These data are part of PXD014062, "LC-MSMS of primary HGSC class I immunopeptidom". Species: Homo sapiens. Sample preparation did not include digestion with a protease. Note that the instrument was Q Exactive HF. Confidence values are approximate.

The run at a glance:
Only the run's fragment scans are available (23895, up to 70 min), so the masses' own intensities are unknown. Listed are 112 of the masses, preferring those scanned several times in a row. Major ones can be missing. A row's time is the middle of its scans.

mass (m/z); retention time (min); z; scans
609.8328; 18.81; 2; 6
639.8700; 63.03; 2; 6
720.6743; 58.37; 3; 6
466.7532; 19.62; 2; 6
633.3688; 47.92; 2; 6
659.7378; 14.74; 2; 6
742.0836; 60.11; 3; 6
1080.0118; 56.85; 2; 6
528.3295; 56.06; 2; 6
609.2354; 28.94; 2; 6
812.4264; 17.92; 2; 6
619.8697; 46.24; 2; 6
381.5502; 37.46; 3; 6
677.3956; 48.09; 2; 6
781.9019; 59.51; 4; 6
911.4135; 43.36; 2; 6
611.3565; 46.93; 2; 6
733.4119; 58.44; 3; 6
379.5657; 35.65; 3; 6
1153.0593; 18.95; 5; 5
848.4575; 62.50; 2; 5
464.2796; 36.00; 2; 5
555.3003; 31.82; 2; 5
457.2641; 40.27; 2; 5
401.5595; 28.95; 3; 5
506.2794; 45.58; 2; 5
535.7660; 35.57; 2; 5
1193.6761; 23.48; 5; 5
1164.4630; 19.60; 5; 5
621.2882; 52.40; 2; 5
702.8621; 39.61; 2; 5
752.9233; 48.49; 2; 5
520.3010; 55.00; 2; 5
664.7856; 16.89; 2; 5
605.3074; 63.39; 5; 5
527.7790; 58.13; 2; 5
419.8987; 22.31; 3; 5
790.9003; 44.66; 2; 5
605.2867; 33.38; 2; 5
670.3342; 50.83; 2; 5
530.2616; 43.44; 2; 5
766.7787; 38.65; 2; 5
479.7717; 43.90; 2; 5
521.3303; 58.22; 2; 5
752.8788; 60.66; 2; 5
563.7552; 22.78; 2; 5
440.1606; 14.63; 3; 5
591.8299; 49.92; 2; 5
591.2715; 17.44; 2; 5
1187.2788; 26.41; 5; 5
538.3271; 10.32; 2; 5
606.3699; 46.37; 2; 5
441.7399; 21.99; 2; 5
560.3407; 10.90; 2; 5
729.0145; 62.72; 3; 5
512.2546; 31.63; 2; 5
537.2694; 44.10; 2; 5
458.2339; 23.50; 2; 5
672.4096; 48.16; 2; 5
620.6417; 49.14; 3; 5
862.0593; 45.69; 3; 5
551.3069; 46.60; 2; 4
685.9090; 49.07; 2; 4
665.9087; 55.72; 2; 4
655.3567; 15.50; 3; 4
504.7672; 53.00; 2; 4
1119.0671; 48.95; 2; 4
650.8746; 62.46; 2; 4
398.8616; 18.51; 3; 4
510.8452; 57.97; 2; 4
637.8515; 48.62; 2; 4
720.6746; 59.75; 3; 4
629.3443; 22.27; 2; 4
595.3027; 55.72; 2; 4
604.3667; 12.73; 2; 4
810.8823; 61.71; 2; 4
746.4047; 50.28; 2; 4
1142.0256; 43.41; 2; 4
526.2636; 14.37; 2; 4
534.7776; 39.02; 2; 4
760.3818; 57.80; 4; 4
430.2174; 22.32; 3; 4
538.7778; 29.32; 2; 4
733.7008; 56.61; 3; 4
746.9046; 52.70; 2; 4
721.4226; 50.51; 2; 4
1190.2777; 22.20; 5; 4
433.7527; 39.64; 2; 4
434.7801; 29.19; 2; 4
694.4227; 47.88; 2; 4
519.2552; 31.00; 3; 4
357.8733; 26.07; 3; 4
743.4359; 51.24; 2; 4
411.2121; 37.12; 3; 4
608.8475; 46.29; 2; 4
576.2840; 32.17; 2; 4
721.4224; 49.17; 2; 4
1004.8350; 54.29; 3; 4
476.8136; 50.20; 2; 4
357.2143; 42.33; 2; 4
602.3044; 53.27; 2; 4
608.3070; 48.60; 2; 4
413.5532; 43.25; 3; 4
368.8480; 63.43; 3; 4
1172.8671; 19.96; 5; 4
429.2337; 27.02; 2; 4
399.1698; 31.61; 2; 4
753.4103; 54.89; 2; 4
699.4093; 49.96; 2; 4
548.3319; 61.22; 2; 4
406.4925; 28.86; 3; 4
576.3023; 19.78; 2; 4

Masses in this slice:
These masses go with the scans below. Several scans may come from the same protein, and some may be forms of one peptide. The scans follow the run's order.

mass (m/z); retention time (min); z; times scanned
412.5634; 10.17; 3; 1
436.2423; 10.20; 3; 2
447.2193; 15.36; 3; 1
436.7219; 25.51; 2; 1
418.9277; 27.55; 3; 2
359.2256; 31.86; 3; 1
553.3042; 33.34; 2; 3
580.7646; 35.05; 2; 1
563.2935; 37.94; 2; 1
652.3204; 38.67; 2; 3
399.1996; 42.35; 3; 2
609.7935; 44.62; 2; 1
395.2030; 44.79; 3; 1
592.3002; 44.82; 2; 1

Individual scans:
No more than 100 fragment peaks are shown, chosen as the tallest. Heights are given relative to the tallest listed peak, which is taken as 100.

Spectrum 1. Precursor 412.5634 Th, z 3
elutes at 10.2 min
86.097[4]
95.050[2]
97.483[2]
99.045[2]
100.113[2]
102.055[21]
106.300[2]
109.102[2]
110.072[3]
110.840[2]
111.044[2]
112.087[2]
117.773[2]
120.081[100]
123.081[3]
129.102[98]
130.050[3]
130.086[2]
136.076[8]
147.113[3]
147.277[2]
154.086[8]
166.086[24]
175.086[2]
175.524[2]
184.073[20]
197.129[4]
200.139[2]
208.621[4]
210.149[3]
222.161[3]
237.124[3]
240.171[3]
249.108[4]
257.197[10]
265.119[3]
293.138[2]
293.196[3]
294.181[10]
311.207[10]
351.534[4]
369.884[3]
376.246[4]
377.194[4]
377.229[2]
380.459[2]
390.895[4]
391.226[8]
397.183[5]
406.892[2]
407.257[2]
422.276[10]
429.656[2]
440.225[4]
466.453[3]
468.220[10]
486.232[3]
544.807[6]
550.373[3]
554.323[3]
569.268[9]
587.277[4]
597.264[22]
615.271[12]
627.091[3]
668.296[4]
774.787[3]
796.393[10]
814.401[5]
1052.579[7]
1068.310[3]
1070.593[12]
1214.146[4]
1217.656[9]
Interpreted peaks:
120.081  Imm-F
166.086  y1
597.264  b5-H2O
102.055  a1
615.271  b5
1070.593  b9
422.276  y3
468.220  b4-H2O
796.393  b7-H2O
311.207  y5(2+)
257.197  internal KK
294.181  y2
1052.579  b9-H2O
544.807  y9-H2O(2+)
814.401  b7
397.183  b3-H2O
587.277  a5
668.296  b6-H2O
486.232  b4
550.373  y4
200.139  internal AK
112.087  Imm-R-NH3
406.892  precursor-NH3(3+)
Proposed sequence: EERAEAKKKF [0.99]
Protein: Prolyl hydroxylase EGLN3 (EGLN3, Q9H6Z9)

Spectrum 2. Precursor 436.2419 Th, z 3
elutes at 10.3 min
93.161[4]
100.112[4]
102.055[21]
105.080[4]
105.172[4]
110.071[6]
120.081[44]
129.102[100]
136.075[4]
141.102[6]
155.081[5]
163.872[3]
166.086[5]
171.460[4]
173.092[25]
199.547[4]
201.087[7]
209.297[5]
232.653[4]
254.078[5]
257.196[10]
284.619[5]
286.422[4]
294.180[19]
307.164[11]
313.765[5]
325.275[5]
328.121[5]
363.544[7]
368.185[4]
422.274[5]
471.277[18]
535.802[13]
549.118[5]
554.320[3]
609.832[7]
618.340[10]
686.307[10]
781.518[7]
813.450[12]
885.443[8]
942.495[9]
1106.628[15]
Relative to scan 1, the neutral mass is about 71.04 Da heavier. Recurring here: scan 1's y1, y2 and y3. Moved by the same mass: scan 1's b5 to 686.307 (b6 here), b7 to 885.443 (b8 here).
Interpreted peaks:
120.081  Imm-F
173.092  a2
102.055  Imm-E
294.180  y2
1106.628  y9
618.340  y10(2+)
686.307  b6
885.443  b8
201.087  b2
609.832  y10-NH3(2+)
422.274  y3
166.086  y1
Proposed sequence: AEERAEAKKKF [0.95]
Protein: Prolyl hydroxylase EGLN3 (EGLN3, Q9H6Z9)

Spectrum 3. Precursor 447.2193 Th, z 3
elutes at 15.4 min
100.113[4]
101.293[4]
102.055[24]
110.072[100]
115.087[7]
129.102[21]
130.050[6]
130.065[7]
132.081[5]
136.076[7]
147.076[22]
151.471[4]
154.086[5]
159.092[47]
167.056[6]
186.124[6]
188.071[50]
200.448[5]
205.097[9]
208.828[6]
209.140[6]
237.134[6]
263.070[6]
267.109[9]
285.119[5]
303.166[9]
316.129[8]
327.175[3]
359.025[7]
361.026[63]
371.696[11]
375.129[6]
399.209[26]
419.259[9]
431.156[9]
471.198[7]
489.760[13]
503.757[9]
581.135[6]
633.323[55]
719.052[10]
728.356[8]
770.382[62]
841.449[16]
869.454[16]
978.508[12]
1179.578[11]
Interpreted peaks:
110.072  Imm-H
770.382  b6
633.323  b5
159.092  Imm-W
399.209  b3
102.055  Imm-E
841.449  a7
869.454  b7
267.109  internal HE
503.757  b8(2+)
205.097  y1
316.129  y2-H2O
471.198  y3
237.134  internal HV
209.140  internal HV-CO
Proposed sequence: RQNPHHVHEW [0.95]
Protein: Pre-mRNA-splicing factor SYF1 (XAB2, Q9HCS7)

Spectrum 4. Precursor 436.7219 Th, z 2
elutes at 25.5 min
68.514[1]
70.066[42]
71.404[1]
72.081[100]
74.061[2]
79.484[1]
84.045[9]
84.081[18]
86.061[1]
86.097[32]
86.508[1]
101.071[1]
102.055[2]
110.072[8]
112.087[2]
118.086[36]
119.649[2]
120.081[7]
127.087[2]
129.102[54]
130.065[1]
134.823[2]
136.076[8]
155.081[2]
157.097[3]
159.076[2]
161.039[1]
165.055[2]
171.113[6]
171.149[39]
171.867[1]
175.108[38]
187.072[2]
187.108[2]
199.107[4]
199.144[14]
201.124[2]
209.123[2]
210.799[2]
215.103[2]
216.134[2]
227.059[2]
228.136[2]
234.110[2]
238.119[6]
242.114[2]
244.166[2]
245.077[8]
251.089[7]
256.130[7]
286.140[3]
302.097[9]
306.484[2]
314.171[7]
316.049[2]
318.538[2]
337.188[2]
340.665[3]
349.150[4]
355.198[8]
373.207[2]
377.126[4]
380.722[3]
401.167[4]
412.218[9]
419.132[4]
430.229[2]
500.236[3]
Interpreted peaks:
72.081  Imm-V
70.066  Imm-P
171.149  a2
175.108  y2
118.086  y1
199.144  b2
302.097  internal DEG
84.045  Imm-E-H2O
412.218  y5-H2O
355.198  y4-H2O
245.077  internal DE
256.130  internal GPT
314.171  b3
238.119  internal GPT-H2O
171.113  internal PT-CO
401.167  internal VDEG
199.107  internal PT
500.236  b5
157.097  y2-H2O
430.229  y5
155.081  internal GP
102.055  Imm-E
215.103  internal VD
373.207  y4
187.108  internal VD-CO
74.061  Imm-T
127.087  internal GP-CO
187.072  internal EG
159.076  internal TG
Proposed sequence: VVDEGPTGV [0.99]
Protein: Monocarboxylate transporter 4 (SLC16A3, O15427)

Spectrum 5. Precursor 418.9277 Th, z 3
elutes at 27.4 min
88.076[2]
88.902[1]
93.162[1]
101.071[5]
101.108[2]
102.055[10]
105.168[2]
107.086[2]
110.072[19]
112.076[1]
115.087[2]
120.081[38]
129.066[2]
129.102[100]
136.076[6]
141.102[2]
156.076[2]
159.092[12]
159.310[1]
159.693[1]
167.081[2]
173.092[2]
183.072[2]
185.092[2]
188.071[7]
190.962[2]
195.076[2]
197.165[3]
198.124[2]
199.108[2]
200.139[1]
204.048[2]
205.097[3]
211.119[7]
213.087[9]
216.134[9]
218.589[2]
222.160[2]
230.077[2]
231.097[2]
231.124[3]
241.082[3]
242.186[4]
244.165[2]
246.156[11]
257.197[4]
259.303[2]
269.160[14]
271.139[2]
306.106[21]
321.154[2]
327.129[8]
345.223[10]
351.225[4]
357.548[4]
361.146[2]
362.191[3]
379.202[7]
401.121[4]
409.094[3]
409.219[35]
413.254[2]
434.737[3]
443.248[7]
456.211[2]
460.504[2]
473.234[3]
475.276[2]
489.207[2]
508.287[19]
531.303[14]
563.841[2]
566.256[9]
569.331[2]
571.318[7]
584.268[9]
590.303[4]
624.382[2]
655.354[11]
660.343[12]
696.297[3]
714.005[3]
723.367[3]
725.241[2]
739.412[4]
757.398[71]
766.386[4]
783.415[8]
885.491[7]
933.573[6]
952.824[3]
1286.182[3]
Interpreted peaks:
757.398  y6
531.303  y4
159.092  Imm-W
660.343  y5
102.055  Imm-E
379.202  y6(2+)
885.491  y7
443.248  y7(2+)
242.186  b2
205.097  y1
434.737  y7-NH3(2+)
563.841  y9(2+)
101.108  a1
413.254  precursor-NH3(3+)
Proposed sequence: KLKKPEAVRW [0.99]
Protein: Protein SGT1 homolog (SUGT1, Q9Y2Z0)

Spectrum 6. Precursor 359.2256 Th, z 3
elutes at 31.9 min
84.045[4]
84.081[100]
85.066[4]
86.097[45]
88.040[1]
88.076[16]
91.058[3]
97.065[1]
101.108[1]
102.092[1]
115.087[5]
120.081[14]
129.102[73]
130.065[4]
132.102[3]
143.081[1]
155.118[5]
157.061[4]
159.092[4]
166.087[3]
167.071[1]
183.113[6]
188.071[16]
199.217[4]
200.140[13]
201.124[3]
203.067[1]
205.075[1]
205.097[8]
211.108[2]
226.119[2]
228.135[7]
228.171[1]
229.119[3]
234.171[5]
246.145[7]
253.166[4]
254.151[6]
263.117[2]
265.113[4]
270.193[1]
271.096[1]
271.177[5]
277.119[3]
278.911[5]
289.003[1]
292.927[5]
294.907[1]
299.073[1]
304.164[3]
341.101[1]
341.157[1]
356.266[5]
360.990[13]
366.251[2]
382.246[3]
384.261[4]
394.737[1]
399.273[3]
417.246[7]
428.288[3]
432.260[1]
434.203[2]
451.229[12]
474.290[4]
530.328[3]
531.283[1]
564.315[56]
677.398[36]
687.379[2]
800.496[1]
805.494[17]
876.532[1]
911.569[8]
Interpreted peaks:
84.081  Imm-K-NH3
564.315  y4
86.097  Imm-L/I
677.398  y5
805.494  y6
120.081  Imm-F
200.140  b2
451.229  y3
183.113  b2-NH3
254.151  b3-NH3
271.177  b3
474.290  y8(2+)
84.045  Imm-E-H2O
253.166  b3-H2O
384.261  internal AAKI
399.273  b4
277.119  y2-H2O
382.246  b4-NH3
166.087  y1
434.203  y3-NH3
226.119  y3(2+)
876.532  y7
101.108  a1
394.737  y6-NH3(2+)
Proposed sequence: KAAKILREF [0.99]
Protein: SH3 domain-containing YSC84-like protein 1 (SH3YL1, Q96HL8)

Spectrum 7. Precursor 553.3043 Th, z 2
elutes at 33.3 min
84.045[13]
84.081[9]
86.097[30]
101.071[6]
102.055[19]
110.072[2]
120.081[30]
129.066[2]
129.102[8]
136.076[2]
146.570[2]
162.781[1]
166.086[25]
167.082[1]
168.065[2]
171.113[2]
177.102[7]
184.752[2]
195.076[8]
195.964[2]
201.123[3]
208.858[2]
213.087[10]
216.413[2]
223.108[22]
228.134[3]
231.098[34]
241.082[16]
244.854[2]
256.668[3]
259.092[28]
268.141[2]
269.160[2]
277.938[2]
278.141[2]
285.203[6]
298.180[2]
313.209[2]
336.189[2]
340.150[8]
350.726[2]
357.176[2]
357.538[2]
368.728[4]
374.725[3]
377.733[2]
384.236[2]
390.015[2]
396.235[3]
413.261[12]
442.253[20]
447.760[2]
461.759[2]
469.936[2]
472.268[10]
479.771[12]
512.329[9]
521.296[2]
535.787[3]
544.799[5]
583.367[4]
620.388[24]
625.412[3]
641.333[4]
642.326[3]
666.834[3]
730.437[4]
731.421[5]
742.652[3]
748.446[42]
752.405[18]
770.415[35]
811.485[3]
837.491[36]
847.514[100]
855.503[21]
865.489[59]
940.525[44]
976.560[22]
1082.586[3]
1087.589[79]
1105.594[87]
Interpreted peaks:
847.514  y7
1105.594  precursor
865.489  b7-H2O
940.525  b8
748.446  y6
770.415  b6
231.098  a2
86.097  Imm-L/I
120.081  Imm-F
259.092  b2
166.086  y1
620.388  y5
223.108  y2
976.560  y8
442.253  b7(2+)
102.055  a1
752.405  b6-H2O
241.082  b2-H2O
84.045  Imm-E-H2O
413.261  internal QRK
84.081  Imm-K-NH3
512.329  internal VQRK
340.150  b3-H2O
285.203  internal RK
101.071  Imm-Q
731.421  y6-NH3
228.134  internal VQ
374.725  y6(2+)
642.326  b5
171.113  internal LG
461.759  b8-H2O(2+)
357.176  internal EVQ
336.189  y3
384.236  internal VQR
Proposed sequence: EEVQRKLGF [0.99]
Protein: Interferon-induced protein 44 (IFI44, Q8TCB0)

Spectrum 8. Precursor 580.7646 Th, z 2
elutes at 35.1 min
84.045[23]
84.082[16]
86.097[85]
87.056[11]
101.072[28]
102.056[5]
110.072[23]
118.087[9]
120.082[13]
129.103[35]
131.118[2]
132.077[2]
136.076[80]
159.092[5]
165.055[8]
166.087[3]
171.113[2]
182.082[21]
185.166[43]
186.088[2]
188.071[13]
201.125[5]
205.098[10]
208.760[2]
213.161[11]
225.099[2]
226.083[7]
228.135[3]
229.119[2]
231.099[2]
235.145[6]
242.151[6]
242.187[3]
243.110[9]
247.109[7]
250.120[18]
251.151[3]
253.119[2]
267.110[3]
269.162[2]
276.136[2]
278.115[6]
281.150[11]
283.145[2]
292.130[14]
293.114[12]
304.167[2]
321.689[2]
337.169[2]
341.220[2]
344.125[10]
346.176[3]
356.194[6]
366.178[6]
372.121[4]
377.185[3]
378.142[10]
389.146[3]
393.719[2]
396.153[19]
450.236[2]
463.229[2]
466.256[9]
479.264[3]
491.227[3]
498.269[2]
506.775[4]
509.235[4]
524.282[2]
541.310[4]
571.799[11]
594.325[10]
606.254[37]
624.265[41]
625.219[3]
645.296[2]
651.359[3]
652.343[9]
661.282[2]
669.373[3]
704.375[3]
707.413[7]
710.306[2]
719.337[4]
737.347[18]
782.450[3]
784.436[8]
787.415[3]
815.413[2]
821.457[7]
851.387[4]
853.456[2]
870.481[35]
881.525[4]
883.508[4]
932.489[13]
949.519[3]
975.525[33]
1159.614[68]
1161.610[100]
Interpreted peaks:
86.097  Imm-L/I
136.076  Imm-Y
624.265  b5
606.254  b5-H2O
101.072  Imm-Q
84.045  Imm-E-H2O
110.072  Imm-H
182.082  y1
396.153  b3
737.347  b6
292.130  y2-H2O
293.114  y2-NH3
87.056  Imm-N
378.142  b3-H2O
356.194  internal INQ
366.178  internal HLD
102.056  a1
719.337  b6-H2O
509.235  b4
851.387  b7
491.227  b4-H2O
479.264  internal HLDI
231.099  a2
Proposed sequence: EEHLDINQY [0.99]
Protein: Prominin-2 (PROM2, Q8N271)
Likely interfering peptide: VLQNLKGQYV (2+), giving y1 118.087, b2 213.161, y2 281.150, b3 341.220, y5 594.325, y6 707.413, y7 821.457, b8 881.525

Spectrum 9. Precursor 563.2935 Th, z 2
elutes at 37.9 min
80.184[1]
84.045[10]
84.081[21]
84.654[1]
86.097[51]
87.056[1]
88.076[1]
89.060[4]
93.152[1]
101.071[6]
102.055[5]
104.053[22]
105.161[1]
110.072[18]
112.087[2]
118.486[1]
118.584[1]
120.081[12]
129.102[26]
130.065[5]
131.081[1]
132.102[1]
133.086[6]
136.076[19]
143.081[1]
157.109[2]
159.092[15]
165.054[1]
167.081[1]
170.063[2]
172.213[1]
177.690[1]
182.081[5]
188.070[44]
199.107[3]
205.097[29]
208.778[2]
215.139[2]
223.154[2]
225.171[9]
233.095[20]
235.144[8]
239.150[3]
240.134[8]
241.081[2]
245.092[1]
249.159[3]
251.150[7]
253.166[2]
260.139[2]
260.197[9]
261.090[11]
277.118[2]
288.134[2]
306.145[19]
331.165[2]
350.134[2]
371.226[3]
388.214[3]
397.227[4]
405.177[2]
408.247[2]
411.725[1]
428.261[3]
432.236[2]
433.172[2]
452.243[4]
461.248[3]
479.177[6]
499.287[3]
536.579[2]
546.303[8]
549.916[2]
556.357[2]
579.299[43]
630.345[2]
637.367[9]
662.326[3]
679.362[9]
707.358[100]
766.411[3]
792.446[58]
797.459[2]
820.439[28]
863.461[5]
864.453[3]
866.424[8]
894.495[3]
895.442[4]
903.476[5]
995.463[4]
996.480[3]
Interpreted peaks:
707.358  b6
792.446  a7
86.097  Imm-L/I
579.299  b5
205.097  y1
820.439  b7
306.145  y2
110.072  Imm-H
159.092  Imm-W
84.045  Imm-Q-NH3
679.362  a6
251.150  b2
101.071  Imm-Q
903.476  b8-H2O
452.243  b8-H2O(2+)
461.248  b8(2+)
223.154  a2
215.139  internal IT
288.134  y2-H2O
112.087  Imm-R-NH3
Proposed sequence: HLRGDQITW [0.99]
Protein: Prolyl hydroxylase EGLN3 (EGLN3, Q9H6Z9)

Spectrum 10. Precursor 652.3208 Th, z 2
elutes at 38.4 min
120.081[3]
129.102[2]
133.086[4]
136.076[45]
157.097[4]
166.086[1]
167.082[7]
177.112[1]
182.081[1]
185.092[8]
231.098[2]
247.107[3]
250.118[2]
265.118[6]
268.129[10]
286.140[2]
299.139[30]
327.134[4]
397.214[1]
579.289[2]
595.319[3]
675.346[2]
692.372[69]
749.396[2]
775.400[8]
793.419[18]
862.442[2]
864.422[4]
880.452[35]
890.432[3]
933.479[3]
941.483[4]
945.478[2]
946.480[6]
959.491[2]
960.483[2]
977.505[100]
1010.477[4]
Interpreted peaks:
977.505  y9
692.372  y6
136.076  Imm-Y
880.452  y8
299.139  a2
793.419  y7
268.129  internal PST-H2O
185.092  internal PS
167.082  internal PS-H2O
157.097  internal PS-CO
327.134  b2
595.319  y5
959.491  y9-H2O
286.140  internal PST
960.483  y9-NH3
675.346  y6-NH3
862.442  y8-H2O
397.214  y7(2+)
Proposed sequence: YYPSTPGRYSI [0.99]
Protein: Filamin-B (FLNB, O75369)

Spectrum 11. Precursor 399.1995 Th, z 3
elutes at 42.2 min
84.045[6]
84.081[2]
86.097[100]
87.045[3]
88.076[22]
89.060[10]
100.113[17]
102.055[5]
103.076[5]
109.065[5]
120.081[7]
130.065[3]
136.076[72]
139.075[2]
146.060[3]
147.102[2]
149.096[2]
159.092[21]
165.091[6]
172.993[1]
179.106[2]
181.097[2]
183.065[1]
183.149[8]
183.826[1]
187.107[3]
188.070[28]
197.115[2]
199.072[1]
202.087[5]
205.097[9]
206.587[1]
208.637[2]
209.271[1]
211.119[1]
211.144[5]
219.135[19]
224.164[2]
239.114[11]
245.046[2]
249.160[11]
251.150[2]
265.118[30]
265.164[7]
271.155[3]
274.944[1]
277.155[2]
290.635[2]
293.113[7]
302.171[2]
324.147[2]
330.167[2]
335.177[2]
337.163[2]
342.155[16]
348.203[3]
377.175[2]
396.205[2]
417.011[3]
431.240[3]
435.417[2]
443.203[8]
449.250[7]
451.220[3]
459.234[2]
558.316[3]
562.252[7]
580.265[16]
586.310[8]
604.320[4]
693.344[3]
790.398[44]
Interpreted peaks:
86.097  Imm-L/I
136.076  Imm-Y
790.398  y6
265.118  internal YE-CO
159.092  Imm-W
580.265  y4
342.155  y2
239.114  internal HT
249.160  a2
205.097  y1
183.149  internal PL-CO
586.310  internal PLHTH
443.203  y3
293.113  internal YE
562.252  y4-H2O
449.250  internal PLHT
84.045  Imm-E-H2O
211.144  internal PL
102.055  Imm-E
693.344  y5
451.220  y7-H2O(2+)
348.203  internal PLH
277.155  b2
324.147  y2-H2O
251.150  internal LH
290.635  y4(2+)
211.119  internal HT-CO
Proposed sequence: IYEPLHTHW [0.90]
Protein: Membrane progestin receptor alpha (PAQR7, Q86WK9)

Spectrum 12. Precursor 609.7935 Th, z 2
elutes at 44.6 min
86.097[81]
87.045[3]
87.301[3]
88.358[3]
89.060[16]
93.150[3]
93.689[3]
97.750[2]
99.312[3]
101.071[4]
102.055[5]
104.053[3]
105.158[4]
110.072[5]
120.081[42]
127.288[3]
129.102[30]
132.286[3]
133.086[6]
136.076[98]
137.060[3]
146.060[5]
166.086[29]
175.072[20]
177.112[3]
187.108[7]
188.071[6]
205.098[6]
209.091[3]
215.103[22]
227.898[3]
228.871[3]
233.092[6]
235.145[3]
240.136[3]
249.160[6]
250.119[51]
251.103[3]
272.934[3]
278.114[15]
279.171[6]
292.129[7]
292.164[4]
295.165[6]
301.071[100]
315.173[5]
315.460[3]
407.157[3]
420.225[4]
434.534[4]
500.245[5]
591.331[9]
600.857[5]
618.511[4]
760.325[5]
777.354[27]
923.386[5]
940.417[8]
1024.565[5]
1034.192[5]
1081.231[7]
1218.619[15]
Interpreted peaks:
136.076  Imm-Y
86.097  Imm-L/I
250.119  a2
120.081  Imm-F
166.086  y1
777.354  b6
278.114  b2
940.417  b7
292.129  internal QY
279.171  y2
923.386  b7-NH3
500.245  internal ENKQ
760.325  b6-NH3
102.055  Imm-E
101.071  Imm-Q
420.225  internal KQY
407.157  b3
Proposed sequence: NYENKQYLF [0.98]
Protein: Cilia- and flagella-associated protein 251 (CFAP251, Q8TBY9)

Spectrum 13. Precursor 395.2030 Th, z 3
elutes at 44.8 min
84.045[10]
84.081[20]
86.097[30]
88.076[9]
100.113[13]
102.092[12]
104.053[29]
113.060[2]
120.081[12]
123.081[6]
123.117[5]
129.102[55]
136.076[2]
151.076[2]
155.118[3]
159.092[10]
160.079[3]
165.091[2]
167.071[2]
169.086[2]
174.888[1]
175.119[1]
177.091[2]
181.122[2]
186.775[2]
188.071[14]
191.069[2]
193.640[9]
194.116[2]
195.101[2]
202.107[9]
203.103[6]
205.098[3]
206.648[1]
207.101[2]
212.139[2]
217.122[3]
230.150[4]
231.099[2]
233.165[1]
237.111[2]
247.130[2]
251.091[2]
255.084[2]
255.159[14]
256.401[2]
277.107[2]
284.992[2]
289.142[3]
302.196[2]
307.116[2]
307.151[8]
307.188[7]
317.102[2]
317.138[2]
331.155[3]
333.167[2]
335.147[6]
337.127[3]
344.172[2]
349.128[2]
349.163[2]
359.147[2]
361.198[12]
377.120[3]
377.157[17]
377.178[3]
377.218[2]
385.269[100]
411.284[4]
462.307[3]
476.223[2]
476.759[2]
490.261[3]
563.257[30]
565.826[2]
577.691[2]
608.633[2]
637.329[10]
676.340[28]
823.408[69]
Interpreted peaks:
823.408  b7
86.097  Imm-L/I
563.257  y4
104.053  Imm-M
676.340  y5
84.081  Imm-K-NH3
120.081  Imm-F
361.198  y2
159.092  Imm-W
490.261  b8(2+)
205.098  y1
476.223  y3
344.172  y2-NH3
377.218  internal TKF
Proposed sequence: MTKFLSDRW [0.99]
Protein: Cystathionine beta-synthase (CBS, P35520)

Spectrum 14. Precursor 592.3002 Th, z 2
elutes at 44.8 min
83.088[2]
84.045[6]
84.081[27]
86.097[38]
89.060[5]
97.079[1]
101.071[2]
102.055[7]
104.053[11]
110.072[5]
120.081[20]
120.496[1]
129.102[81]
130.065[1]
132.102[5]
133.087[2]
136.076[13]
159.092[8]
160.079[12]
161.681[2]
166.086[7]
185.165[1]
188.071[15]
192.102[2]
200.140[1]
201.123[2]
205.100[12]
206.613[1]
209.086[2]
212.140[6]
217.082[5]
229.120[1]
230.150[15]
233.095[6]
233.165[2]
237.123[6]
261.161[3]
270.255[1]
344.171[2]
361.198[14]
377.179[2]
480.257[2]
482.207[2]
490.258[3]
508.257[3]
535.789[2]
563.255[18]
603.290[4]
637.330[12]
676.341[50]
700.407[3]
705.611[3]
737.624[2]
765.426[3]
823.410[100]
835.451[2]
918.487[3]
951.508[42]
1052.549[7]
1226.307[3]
The same neutral mass as scan 13, at another charge and at about the same time. Recurring here: scan 13's b7, b8(2+), y1, y4 and y5.
Interpreted peaks:
823.410  b7
676.341  y5
951.508  y7
86.097  Imm-L/I
84.081  Imm-K-NH3
120.081  Imm-F
563.255  y4
230.150  internal TK
361.198  b3
205.100  y1
104.053  Imm-M
159.092  Imm-W
1052.549  y8
233.095  b2
212.140  internal TK-H2O
508.257  b4
490.258  b8(2+)
261.161  internal FL
344.171  y2-NH3
233.165  internal FL-CO
201.123  internal LS
Proposed sequence: MTKFLSDRW [0.99]
Protein: Cystathionine beta-synthase (CBS, P35520)

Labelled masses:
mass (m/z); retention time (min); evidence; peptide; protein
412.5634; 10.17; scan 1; EERAEAKKKF; EGLN3
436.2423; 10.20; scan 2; AEERAEAKKKF; EGLN3
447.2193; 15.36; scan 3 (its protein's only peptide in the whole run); RQNPHHVHEW; XAB2 (rests on one peptide)
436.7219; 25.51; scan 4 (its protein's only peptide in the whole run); VVDEGPTGV; SLC16A3 (rests on one peptide)
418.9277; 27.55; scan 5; KLKKPEAVRW; SUGT1
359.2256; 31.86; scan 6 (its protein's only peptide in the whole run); KAAKILREF; SH3YL1 (rests on one peptide)
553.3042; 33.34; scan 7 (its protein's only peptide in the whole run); EEVQRKLGF; IFI44 (rests on one peptide)
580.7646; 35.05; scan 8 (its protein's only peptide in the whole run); EEHLDINQY; PROM2 (rests on one peptide)
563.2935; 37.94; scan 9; HLRGDQITW; EGLN3
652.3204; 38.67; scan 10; YYPSTPGRYSI; FLNB
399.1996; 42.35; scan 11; IYEPLHTHW; PAQR7
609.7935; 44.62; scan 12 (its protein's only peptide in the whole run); NYENKQYLF; CFAP251 (rests on one peptide)
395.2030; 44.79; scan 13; MTKFLSDRW; CBS
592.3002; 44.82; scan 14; MTKFLSDRW; CBS

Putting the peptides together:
- Scans 1, 2 and 9: 3 peptides of Prolyl hydroxylase EGLN3 (EGLN3, Q9H6Z9). These scans cover residues 72-80 and 215-225 of its 239 residues.